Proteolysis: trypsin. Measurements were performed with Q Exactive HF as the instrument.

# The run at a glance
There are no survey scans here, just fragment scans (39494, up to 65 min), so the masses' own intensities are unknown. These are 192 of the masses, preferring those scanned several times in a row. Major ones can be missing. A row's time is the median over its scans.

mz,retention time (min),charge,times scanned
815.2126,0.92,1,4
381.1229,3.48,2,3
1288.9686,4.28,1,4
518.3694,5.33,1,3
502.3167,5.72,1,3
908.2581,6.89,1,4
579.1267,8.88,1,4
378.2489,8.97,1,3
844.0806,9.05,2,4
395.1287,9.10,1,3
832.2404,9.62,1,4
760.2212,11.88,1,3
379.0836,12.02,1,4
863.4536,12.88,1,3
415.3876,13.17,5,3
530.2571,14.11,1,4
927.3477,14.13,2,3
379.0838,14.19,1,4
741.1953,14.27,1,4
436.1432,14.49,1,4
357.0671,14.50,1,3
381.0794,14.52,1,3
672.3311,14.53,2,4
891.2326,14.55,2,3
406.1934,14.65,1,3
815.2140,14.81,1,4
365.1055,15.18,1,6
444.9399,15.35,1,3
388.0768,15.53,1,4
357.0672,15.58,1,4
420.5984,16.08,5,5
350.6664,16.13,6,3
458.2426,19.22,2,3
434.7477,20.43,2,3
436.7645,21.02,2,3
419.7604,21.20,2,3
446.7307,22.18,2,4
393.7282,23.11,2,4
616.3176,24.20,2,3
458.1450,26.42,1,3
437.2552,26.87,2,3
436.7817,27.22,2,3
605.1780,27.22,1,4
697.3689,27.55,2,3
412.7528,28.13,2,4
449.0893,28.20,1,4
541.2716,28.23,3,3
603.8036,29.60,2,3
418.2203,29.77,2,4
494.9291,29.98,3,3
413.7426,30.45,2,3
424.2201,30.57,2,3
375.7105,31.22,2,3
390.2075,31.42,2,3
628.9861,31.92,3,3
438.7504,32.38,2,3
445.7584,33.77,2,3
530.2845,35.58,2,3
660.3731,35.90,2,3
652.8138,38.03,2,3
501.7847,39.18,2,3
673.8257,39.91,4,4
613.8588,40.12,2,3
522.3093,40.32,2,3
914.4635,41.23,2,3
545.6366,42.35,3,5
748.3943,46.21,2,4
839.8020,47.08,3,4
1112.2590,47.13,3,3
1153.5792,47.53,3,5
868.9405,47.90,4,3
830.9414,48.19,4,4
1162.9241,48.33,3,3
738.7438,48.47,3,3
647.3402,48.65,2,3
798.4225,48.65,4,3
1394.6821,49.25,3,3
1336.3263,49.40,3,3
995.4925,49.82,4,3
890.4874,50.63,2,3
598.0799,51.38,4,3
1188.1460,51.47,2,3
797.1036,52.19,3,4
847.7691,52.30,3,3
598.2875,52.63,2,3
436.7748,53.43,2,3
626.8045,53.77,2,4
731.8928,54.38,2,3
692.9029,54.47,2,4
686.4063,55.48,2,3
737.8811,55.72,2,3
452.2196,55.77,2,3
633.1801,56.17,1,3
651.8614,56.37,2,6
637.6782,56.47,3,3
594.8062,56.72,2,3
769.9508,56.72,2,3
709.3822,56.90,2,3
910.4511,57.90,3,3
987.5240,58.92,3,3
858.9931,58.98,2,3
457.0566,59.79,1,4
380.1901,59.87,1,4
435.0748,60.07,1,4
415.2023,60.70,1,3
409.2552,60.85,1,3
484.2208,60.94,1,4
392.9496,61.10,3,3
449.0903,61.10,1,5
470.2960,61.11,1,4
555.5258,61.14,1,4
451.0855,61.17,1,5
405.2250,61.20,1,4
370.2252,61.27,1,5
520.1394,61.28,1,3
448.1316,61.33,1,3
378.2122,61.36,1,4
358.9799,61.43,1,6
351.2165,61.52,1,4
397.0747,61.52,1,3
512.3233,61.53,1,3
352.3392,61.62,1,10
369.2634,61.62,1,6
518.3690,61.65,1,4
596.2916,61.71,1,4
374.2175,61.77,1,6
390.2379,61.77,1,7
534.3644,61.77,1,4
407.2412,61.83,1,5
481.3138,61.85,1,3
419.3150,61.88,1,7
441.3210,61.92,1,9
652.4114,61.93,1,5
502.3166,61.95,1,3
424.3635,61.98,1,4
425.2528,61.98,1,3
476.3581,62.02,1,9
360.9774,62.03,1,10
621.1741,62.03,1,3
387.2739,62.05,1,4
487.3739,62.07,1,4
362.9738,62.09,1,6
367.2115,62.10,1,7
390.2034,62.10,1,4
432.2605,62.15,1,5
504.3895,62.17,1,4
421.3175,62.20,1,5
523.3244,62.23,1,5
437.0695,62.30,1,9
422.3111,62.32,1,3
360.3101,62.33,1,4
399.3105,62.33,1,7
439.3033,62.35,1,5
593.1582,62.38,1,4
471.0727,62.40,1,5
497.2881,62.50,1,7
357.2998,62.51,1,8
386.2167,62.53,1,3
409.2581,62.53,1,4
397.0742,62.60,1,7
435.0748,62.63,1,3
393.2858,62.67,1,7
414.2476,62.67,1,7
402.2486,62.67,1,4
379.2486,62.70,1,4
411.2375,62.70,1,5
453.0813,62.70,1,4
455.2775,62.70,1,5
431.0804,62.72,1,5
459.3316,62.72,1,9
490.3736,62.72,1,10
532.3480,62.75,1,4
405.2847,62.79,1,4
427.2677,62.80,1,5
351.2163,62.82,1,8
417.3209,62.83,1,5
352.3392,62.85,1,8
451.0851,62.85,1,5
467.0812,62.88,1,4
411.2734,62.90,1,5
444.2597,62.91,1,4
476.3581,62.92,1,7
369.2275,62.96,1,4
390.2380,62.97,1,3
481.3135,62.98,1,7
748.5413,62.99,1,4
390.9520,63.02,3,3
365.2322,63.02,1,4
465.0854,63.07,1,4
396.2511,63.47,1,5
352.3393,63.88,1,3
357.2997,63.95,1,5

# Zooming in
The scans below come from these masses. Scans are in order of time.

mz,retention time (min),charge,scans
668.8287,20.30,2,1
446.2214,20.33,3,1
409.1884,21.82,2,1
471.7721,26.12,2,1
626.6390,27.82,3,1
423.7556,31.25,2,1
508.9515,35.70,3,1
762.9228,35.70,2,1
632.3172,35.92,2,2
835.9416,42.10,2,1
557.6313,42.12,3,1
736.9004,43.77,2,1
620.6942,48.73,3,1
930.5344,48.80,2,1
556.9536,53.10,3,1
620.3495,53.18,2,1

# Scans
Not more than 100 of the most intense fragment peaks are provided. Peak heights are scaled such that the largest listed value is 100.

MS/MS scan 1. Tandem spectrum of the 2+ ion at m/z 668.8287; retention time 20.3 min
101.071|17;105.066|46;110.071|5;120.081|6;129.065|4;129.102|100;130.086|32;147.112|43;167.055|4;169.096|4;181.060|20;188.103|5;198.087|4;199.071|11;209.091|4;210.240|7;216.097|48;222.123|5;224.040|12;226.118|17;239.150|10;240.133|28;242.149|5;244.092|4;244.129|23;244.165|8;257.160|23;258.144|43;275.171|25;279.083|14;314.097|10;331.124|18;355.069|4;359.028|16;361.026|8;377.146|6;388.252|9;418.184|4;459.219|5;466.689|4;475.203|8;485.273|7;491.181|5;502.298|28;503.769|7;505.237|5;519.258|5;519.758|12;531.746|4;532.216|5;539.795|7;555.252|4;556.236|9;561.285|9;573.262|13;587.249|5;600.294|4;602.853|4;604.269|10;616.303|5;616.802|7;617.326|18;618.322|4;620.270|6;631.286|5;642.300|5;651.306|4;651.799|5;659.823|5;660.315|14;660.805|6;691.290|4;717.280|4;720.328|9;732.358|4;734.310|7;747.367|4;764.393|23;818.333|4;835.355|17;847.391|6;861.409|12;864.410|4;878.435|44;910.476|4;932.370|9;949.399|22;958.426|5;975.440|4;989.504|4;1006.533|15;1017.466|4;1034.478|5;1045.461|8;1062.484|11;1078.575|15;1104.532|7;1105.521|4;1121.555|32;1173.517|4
Shortlist: {"SQDKNFDNLQK": "99%"}
Annotation: 101.071 imm. Q, 120.081 imm. F, 129.102 y1-H2O, 130.086 y1-NH3, 147.112 y1, 188.103 a2, 198.087 b2-H2O, 199.071 b2-NH3, 216.097 b2, 242.149 internal LQ, 244.092 internal QD, 244.129 internal DK, 257.160 y2-H2O, 258.144 y2-NH3, 275.171 y2, 314.097 b3-NH3, 331.124 b3, 377.146 internal NFD, 388.252 y3, 418.184 b7^2, 459.219 b4, 466.689 b8-NH3^2, 475.203 b8^2, 485.273 y4-NH3, 502.298 y4, 503.769 y8^2, 505.237 internal DKNF, 531.746 b9^2, 555.252 b5-H2O, 556.236 b5-NH3, 561.285 y9^2, 573.262 b5, 600.294 y5-NH3, 616.303 y10-H2O^2, 616.802 y10-NH3^2, 617.326 y5, 659.823 p-H2O^2, 660.315 p-NH3^2, 720.328 b6, 747.367 y6-NH3, 764.393 y6, 818.333 b7-NH3, 835.355 b7, 861.409 y7-NH3, 878.435 y7, 932.370 b8-NH3, 949.399 b8, 989.504 y8-NH3, 1006.533 y8, 1045.461 b9-NH3, 1062.484 b9, 1104.532 y9-NH3, 1121.555 y9, 1173.517 b10-NH3

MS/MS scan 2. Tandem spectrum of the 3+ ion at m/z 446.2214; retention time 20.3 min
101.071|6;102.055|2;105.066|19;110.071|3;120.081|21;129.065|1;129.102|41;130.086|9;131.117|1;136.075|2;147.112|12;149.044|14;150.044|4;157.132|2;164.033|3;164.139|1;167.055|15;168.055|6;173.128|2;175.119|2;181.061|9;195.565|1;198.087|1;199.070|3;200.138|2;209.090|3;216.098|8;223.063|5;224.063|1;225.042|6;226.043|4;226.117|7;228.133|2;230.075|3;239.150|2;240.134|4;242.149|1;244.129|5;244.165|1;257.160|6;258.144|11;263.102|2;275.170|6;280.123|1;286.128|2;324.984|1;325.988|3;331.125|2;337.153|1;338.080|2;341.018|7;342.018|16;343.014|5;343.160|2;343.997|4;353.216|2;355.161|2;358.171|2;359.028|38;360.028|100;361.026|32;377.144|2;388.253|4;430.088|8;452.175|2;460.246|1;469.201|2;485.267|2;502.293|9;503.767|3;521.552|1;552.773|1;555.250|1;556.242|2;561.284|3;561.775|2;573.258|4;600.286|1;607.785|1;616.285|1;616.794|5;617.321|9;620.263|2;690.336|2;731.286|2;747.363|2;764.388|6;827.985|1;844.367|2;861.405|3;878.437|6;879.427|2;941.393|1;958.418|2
The same neutral mass as scan 1, in a different charge state and at about the same time. Recurring here: scan 1's y2, y3, y4, y5, y6, y7, y8^2 and y9^2.
Shortlist: {"SQDKNFDNLQK": "99%"}
Annotation: 101.071 imm. Q, 120.081 imm. F, 129.102 y1-H2O, 130.086 y1-NH3, 147.112 y1, 198.087 b2-H2O, 199.070 b2-NH3, 216.098 b2, 257.160 y2-H2O, 258.144 y2-NH3, 275.170 y2, 331.125 b3, 343.160 internal DNL, 358.171 internal DKN, 377.144 internal NFD, 388.253 y3, 485.267 y4-NH3, 502.293 y4, 503.767 y8^2, 552.773 y9-NH3^2, 555.250 b5-H2O, 556.242 b5-NH3, 561.284 y9^2, 573.258 b5, 600.286 y5-NH3, 616.794 y10-NH3^2, 617.321 y5, 747.363 y6-NH3, 764.388 y6, 861.405 y7-NH3, 878.437 y7

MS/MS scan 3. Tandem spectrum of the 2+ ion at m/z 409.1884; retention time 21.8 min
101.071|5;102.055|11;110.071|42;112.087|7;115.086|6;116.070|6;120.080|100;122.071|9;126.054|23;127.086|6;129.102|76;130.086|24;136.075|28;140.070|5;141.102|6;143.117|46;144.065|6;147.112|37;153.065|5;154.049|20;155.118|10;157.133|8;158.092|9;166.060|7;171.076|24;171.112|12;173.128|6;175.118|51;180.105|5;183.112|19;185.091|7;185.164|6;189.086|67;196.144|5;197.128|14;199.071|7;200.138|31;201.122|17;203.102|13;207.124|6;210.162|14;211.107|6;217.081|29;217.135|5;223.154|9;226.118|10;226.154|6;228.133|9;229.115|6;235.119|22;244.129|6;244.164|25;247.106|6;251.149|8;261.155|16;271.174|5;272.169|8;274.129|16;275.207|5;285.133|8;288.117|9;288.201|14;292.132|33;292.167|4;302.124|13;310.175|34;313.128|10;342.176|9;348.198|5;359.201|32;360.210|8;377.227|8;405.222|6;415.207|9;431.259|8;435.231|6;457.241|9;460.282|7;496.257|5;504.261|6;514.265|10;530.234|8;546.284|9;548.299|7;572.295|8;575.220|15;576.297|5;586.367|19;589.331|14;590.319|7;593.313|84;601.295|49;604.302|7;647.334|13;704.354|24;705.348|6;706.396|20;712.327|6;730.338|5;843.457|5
Shortlist: {"SESGFYK": "99%"}
Annotation: 102.055 imm. E, 120.080 imm. F, 129.102 y1-H2O, 130.086 y1-NH3, 136.075 imm. Y, 147.112 y1, 189.086 a2, 199.071 b2-H2O, 217.081 b2, 292.167 y2-H2O, 310.175 y2, 457.241 y3, 514.265 y4, 601.295 y5, 712.327 y6-H2O, 730.338 y6
Probable second peptide in the scan: NLGPHLPHPSR, charge 3, m/z 408.89; its peaks: 175.118 y1, 228.133 b2, 359.201 y3, 496.257 y4, 593.313 y5, 706.396 y6, 843.457 y7

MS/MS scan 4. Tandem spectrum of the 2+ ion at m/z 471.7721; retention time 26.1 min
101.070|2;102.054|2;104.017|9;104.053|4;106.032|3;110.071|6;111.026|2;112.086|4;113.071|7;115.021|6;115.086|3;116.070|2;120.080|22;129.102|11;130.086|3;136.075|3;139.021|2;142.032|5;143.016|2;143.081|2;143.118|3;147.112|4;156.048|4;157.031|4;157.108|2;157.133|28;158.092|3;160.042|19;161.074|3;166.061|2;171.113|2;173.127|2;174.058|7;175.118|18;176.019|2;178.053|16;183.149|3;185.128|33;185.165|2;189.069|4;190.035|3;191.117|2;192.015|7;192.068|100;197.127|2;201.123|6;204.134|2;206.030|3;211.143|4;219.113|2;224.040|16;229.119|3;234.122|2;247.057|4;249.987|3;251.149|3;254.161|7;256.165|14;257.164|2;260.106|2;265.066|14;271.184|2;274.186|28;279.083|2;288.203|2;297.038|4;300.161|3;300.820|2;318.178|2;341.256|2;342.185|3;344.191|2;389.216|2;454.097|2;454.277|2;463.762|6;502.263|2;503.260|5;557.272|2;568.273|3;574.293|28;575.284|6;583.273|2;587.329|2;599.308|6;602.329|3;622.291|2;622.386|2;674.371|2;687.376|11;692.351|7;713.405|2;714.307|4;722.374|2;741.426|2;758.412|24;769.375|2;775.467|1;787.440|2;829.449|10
Shortlist: {"LAAIANDVR": "99%"}
Annotation: 112.086 imm. R-NH3, 157.108 y1-H2O, 157.133 a2, 158.092 y1-NH3, 175.118 y1, 185.128 b2, 256.165 b3, 274.186 y2, 344.191 y6^2, 389.216 y3, 503.260 y4, 557.272 y5-NH3, 574.293 y5, 687.376 y6, 758.412 y7, 829.449 y8

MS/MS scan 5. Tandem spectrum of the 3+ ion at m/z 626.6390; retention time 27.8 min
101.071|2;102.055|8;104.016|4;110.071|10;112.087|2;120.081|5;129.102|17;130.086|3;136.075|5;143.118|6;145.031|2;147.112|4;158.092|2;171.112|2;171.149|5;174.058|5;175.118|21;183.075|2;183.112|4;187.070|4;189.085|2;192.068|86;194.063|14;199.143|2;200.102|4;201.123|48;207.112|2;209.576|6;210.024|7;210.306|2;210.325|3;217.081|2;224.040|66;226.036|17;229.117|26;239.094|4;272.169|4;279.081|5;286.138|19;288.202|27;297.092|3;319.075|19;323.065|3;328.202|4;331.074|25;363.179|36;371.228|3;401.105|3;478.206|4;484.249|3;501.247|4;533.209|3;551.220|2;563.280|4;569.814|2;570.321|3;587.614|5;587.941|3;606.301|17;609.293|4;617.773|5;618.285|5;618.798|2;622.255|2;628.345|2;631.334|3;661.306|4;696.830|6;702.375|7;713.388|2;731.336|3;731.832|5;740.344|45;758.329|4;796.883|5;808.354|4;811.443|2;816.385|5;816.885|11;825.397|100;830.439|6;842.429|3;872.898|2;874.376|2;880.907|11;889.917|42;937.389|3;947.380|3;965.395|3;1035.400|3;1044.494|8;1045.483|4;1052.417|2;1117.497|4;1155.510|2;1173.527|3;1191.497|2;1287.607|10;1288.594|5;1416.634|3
Shortlist: {"VEGISALRDESDKDGMR": "99%"}
Annotation: 102.055 imm. E, 112.087 imm. R-NH3, 143.118 internal GI-CO, 158.092 y1-NH3, 171.112 internal GI, 175.118 y1, 187.070 internal EG, 189.085 internal ES-CO, 201.123 a2, 217.081 internal ES, 229.117 b2, 286.138 b3, 363.179 y3, 478.206 y4, 606.301 y5, 661.306 y11^2, 696.830 y12^2, 731.336 y13-H2O^2, 731.832 y13-NH3^2, 740.344 y13^2, 796.883 y14^2, 808.354 y7, 816.385 y15-H2O^2, 816.885 y15-NH3^2, 825.397 y15^2, 880.907 y16-H2O^2, 889.917 y16^2, 1035.400 y9-NH3, 1052.417 y9, 1191.497 y10-NH3

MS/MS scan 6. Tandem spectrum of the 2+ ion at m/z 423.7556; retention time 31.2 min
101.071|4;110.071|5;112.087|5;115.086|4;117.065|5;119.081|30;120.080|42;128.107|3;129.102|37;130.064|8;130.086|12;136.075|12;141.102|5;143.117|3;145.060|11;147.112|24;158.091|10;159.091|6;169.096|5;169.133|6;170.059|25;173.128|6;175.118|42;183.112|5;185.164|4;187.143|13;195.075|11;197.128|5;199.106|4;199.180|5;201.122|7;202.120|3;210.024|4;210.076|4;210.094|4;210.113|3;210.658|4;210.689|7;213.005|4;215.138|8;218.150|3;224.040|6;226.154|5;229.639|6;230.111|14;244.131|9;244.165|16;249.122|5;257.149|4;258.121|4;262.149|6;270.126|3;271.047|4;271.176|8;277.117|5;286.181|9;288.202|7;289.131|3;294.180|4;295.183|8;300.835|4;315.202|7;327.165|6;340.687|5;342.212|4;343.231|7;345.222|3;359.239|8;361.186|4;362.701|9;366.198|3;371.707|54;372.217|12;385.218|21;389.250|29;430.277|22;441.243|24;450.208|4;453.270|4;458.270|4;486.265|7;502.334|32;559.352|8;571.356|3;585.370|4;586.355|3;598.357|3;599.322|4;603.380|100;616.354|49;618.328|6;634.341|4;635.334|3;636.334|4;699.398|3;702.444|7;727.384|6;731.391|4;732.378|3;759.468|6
Shortlist: {"SGVTITLR": "99%"}
Annotation: 112.087 imm. R-NH3, 117.065 a2, 145.060 b2, 158.091 y1-NH3, 175.118 y1, 244.131 b3, 271.176 y2-NH3, 288.202 y2, 327.165 b4-H2O, 389.250 y3, 502.334 y4, 585.370 y5-H2O, 586.355 y5-NH3, 603.380 y5, 702.444 y6, 759.468 y7

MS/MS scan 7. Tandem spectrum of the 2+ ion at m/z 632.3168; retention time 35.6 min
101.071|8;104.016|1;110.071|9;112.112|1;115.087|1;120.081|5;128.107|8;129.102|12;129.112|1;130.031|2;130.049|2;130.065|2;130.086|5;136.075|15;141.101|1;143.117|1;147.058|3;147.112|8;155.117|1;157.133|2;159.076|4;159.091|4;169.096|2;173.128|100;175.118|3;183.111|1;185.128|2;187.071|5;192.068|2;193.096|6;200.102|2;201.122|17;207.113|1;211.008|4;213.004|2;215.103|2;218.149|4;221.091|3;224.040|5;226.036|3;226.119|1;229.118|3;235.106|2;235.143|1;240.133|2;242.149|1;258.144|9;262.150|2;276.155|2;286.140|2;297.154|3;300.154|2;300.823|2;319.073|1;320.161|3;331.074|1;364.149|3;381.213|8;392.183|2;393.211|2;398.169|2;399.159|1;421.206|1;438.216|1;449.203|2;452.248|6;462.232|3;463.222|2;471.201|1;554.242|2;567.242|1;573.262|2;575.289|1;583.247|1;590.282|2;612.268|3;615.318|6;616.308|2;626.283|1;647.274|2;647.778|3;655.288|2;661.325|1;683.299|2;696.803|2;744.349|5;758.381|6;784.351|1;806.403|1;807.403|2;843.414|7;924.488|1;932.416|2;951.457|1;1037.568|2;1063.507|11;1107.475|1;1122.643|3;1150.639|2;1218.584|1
Shortlist: {"SIGYVEYAYAK": "99%"}
Annotation: 129.102 y1-H2O, 130.086 y1-NH3, 136.075 imm. Y, 147.112 y1, 173.128 a2, 183.111 b2-H2O, 193.096 internal GY-CO, 201.122 b2, 207.113 internal YA-CO, 218.149 y2, 221.091 internal GY, 229.118 internal VE, 235.106 internal YA, 240.133 b3-H2O, 258.144 b3, 320.161 internal GYV, 364.149 internal EYA, 381.213 y3, 393.211 a4, 398.169 internal YAY, 421.206 b4, 449.203 internal GYVE, 452.248 y4, 744.349 y6, 843.414 y7, 1063.507 y9

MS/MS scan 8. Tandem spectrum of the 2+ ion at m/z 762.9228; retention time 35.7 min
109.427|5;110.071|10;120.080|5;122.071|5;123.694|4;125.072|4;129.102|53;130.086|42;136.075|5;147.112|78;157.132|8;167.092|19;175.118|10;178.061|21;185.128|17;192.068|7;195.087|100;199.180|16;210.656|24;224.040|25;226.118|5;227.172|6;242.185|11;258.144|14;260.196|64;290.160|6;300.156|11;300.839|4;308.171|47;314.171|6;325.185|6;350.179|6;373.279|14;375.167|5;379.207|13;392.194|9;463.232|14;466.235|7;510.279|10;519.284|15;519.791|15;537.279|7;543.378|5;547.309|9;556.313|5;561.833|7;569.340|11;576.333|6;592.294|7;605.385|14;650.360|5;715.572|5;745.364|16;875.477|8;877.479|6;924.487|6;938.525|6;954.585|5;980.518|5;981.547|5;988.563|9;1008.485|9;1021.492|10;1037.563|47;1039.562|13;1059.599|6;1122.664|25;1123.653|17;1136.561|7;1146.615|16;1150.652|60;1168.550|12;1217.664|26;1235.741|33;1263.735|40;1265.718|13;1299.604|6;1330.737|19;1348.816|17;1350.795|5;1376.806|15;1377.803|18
Shortlist: {"GHLASAINLTASEIK": "99%"}
Annotation: 110.071 imm. H, 129.102 y1-H2O, 130.086 y1-NH3, 147.112 y1, 167.092 a2, 195.087 b2, 242.185 y2-H2O, 260.196 y2, 290.160 b3-H2O, 308.171 b3, 379.207 b4, 466.235 b5, 537.279 b6, 547.309 y5, 650.360 b7, 875.477 y8, 877.479 b9, 988.563 y9, 1059.599 y10, 1217.664 y12, 1330.737 y13

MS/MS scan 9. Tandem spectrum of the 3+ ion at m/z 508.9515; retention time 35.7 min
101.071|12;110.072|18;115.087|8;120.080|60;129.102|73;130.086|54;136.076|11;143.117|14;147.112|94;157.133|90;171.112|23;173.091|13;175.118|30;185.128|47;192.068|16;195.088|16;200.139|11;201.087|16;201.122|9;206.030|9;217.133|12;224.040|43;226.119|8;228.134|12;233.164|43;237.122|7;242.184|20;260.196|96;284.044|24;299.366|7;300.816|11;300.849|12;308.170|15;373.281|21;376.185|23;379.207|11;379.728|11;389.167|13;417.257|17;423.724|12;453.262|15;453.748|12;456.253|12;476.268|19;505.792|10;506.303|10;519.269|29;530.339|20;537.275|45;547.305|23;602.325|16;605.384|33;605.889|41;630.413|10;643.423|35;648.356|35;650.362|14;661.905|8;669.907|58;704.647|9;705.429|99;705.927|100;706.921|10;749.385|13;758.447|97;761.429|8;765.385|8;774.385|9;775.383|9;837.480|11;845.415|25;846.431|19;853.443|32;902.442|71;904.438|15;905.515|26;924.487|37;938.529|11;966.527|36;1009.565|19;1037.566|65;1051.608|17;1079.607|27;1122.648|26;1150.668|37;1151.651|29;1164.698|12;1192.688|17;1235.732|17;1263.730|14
Same neutral mass as scan 8, in a different charge state and at about the same time. Shared peaks include scan 8's b2, b3, b4, b6, b7, y1, y2 and y5.
Shortlist: {"GHLASAINLTASEIK": "99%"}
Annotation: 110.072 imm. H, 129.102 y1-H2O, 130.086 y1-NH3, 147.112 y1, 195.088 b2, 242.184 y2-H2O, 260.196 y2, 308.170 b3, 379.207 b4, 476.268 y4, 519.269 b6-H2O, 537.275 b6, 547.305 y5, 648.356 y6, 650.362 b7, 761.429 y7

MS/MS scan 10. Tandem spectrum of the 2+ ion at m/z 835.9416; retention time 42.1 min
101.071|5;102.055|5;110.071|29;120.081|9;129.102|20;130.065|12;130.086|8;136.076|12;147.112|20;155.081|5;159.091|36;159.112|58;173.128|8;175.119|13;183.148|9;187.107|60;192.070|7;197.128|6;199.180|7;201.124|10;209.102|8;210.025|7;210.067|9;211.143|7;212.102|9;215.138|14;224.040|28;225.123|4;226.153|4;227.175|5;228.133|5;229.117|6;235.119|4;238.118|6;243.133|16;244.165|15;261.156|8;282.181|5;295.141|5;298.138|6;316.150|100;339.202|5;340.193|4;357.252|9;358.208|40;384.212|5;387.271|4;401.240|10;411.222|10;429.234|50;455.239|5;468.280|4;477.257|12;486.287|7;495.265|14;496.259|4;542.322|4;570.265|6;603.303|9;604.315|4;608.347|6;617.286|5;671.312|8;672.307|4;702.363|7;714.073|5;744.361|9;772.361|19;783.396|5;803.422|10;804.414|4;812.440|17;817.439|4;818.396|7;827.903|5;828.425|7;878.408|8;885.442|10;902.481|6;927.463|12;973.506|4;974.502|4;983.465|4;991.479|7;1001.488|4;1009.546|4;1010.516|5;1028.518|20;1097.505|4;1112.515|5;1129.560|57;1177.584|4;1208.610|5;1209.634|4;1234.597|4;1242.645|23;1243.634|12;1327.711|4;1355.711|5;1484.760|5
Shortlist: {"SVELITTDGFLHPNK": "99%"}
Annotation: 102.055 imm. E, 110.071 imm. H, 120.081 imm. F, 129.102 y1-H2O, 130.086 y1-NH3, 147.112 y1, 159.112 a2, 187.107 b2, 197.128 internal IT-H2O, 199.180 internal LI-CO, 201.124 internal VE-CO, 212.102 internal PN, 215.138 internal IT, 225.123 internal EL-H2O, 227.175 internal LI, 229.117 internal VE, 235.119 internal HP, 243.133 internal EL, 261.156 y2, 298.138 b3-H2O, 316.150 b3, 358.208 y3, 401.240 a4, 411.222 b4-H2O, 429.234 b4, 455.239 internal GFLH, 477.257 y4-H2O, 495.265 y4, 542.322 b5, 608.347 y5, 812.440 y7, 927.463 y8, 1010.516 y9-H2O, 1028.518 y9, 1129.560 y10, 1242.645 y11, 1355.711 y12, 1484.760 y13

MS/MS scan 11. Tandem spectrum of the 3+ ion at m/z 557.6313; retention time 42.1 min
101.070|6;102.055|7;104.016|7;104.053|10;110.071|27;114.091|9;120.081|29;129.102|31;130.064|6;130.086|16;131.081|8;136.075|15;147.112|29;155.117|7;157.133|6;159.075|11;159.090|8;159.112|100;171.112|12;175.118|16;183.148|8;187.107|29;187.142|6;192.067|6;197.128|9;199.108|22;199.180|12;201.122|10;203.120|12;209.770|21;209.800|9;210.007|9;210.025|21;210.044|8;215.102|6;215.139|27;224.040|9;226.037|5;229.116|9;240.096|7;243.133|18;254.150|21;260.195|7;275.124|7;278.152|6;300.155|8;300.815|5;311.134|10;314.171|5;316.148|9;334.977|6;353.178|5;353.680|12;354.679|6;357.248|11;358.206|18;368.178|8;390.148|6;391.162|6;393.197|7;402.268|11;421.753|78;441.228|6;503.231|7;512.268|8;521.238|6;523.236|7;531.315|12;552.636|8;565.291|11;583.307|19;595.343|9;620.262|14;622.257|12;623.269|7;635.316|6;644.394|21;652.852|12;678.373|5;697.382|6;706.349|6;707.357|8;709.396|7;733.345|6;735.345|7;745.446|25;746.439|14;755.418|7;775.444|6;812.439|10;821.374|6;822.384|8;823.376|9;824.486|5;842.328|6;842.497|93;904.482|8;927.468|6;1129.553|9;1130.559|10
The same neutral mass as scan 10, in a different charge state and at about the same time. Recurring here: that scan's b2, b3, y1, y3, y7, y8 and y10.
Shortlist: {"SVELITTDGFLHPNK": "99%"}
Annotation: 102.055 imm. E, 110.071 imm. H, 120.081 imm. F, 129.102 y1-H2O, 130.086 y1-NH3, 131.081 y2^2, 147.112 y1, 159.112 a2, 187.107 b2, 316.148 b3, 358.206 y3, 565.291 y10^2, 678.373 y12^2, 755.418 y6, 812.439 y7, 927.468 y8, 1129.553 y10, 1130.559 y10 M+1
Probable second peptide in the scan: ASLPTIEAALK, charge 2, m/z 557.33; its peaks: 159.075 b2, 260.195 y2, 402.268 y4, 531.315 y5, 644.394 y6, 745.446 y7, 842.497 y8

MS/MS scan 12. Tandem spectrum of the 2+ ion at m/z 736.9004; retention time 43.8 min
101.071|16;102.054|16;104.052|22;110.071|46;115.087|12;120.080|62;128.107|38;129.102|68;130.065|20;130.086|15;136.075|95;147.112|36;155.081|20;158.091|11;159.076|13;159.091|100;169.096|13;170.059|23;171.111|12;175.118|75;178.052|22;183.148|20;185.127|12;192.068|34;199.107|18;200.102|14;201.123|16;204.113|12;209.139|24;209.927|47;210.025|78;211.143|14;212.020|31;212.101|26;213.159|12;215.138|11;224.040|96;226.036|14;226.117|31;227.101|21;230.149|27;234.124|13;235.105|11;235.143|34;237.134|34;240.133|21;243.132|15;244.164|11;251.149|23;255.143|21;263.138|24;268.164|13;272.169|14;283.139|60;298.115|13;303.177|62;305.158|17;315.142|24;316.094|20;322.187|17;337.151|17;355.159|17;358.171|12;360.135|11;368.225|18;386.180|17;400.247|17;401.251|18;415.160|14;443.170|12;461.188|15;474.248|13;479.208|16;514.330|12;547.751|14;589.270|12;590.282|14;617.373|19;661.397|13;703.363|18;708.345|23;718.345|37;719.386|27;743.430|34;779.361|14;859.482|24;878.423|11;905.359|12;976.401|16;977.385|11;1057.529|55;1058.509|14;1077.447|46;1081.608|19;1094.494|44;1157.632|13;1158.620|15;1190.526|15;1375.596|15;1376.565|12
Shortlist: not identified

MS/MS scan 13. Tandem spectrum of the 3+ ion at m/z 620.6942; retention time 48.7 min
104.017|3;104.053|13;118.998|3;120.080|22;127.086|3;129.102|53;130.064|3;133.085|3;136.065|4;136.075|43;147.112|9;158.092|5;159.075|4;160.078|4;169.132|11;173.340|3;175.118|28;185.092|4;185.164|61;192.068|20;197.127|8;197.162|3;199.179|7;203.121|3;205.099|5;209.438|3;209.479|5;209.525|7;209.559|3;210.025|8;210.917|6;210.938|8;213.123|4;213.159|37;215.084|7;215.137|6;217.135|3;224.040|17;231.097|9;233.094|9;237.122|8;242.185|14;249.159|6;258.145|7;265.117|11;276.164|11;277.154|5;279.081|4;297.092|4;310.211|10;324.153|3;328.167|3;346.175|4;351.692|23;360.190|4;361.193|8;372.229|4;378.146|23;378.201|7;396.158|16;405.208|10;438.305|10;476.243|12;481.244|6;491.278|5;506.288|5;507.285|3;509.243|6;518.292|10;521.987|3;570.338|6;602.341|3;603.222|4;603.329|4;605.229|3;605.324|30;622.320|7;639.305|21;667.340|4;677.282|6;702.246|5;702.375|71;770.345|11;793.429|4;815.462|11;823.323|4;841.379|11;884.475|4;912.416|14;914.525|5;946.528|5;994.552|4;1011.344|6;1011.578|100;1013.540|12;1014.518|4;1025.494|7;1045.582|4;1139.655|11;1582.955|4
Shortlist: {"VLMTYLKPVLPSLTER": "99%"}
Annotation: 104.053 imm. M, 136.075 imm. Y, 158.092 y1-NH3, 169.132 internal PV-CO, 175.118 y1, 185.092 internal PS, 185.164 a2, 197.127 internal PV, 205.099 internal MT-CO, 213.159 b2, 215.084 internal MT-H2O, 215.137 internal LT, 231.097 internal TE, 233.094 internal MT, 237.122 internal TY-CO, 242.185 internal LK, 249.159 internal YL-CO, 265.117 internal TY, 277.154 internal YL, 310.211 internal PVL, 328.167 internal LMT-H2O, 346.175 internal LMT, 351.692 y6^2, 360.190 internal TYL-H2O, 378.146 internal MTY-H2O, 378.201 internal TYL, 396.158 internal MTY, 405.208 y3, 438.305 internal LKPV, 506.288 y9^2, 509.243 internal LMTY, 518.292 y4, 570.338 y10^2, 605.324 y5, 702.375 y6, 815.462 y7, 914.525 y8, 946.528 b8, 994.552 y9-NH3, 1011.578 y9

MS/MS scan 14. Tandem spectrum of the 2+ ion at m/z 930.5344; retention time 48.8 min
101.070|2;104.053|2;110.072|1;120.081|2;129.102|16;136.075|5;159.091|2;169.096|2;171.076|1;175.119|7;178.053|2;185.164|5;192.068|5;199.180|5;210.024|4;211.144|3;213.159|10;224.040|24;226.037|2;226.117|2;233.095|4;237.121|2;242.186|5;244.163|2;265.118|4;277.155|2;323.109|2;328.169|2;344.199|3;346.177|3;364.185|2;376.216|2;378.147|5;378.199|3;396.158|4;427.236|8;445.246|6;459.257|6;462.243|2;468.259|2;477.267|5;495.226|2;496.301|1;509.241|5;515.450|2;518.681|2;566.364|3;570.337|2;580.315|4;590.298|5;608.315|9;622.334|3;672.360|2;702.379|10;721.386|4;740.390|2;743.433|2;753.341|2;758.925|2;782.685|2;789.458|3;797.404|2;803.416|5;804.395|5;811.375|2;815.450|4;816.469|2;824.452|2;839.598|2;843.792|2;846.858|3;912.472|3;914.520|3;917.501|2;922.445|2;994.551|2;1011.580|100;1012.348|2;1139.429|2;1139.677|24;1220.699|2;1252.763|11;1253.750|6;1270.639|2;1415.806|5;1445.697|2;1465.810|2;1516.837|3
The same neutral mass as scan 13, at another charge and at about the same time. The peaks in common include scan 13's b2, y1, y6, y7, y8, y9 and y10^2.
Shortlist: {"VLMTYLKPVLPSLTER": "99%"}
Annotation: 104.053 imm. M, 136.075 imm. Y, 175.119 y1, 185.164 a2, 211.144 internal LP, 213.159 b2, 233.095 internal MT, 237.121 internal TY-CO, 242.186 internal LK, 265.118 internal TY, 277.155 internal YL, 328.169 internal LMT-H2O, 344.199 b3, 346.177 internal LMT, 378.147 internal MTY-H2O, 378.199 internal TYL, 396.158 internal MTY, 427.236 b4-H2O, 445.246 b4, 509.241 internal LMTY, 570.337 y10^2, 580.315 a5, 590.298 b5-H2O, 608.315 b5, 702.379 y6, 721.386 b6, 815.450 y7, 824.452 y14^2, 914.520 y8, 994.551 y9-NH3, 1011.580 y9, 1139.677 y10, 1252.763 y11, 1415.806 y12

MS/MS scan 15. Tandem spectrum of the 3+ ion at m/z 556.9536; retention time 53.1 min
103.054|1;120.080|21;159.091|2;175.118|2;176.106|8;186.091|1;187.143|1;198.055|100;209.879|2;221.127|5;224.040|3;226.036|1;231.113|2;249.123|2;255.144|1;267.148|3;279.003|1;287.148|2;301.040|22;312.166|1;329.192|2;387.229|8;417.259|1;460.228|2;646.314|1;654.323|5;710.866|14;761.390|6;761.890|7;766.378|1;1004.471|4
Shortlist: {"FTLFRPFNWMGPR": "99%"}
Annotation: 120.080 imm. F, 159.091 imm. W, 175.118 y1, 221.127 a2, 231.113 b2-H2O, 249.123 b2, 255.144 y2-NH3, 312.166 y3-NH3, 329.192 y3, 417.259 internal LFR, 460.228 y4, 646.314 y5, 654.323 y10^2, 710.866 y11^2, 761.390 y12^2, 761.890 y12^2 M+1, 1004.471 y8

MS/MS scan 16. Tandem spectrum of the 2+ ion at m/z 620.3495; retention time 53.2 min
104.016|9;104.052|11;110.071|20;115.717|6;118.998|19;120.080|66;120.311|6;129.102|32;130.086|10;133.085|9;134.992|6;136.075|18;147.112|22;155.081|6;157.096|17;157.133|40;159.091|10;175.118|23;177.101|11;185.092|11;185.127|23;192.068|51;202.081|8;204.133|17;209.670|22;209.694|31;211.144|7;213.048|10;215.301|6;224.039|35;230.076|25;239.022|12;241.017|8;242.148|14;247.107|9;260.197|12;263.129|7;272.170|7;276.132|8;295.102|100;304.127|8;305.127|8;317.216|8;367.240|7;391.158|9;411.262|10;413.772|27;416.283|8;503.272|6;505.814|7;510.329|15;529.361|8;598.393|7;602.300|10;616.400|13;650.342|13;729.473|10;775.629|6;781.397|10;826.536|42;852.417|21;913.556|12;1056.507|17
Shortlist: {"DNPSPLSIVLGK": "99%"}
Annotation: 129.102 y1-H2O, 130.086 y1-NH3, 147.112 y1, 202.081 a2, 204.133 y2, 213.048 b2-NH3, 230.076 b2, 317.216 y3, 413.772 y8^2, 416.283 y4, 505.814 y10^2, 510.329 internal PLSIV, 529.361 y5, 598.393 y6-H2O, 616.400 y6, 729.473 y7, 826.536 y8, 913.556 y9

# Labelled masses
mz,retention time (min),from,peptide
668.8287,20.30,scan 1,SQDKNFDNLQK
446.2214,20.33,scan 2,SQDKNFDNLQK
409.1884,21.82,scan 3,SESGFYK
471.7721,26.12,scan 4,LAAIANDVR
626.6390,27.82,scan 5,VEGISALRDESDKDGMR
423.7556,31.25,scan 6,SGVTITLR
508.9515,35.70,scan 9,GHLASAINLTASEIK
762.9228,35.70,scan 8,GHLASAINLTASEIK
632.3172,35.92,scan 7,SIGYVEYAYAK
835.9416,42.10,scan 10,SVELITTDGFLHPNK
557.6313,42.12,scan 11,SVELITTDGFLHPNK
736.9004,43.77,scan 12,unlabelled
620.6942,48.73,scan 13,VLMTYLKPVLPSLTER
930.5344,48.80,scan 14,VLMTYLKPVLPSLTER
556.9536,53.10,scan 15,FTLFRPFNWMGPR
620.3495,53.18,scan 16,DNPSPLSIVLGK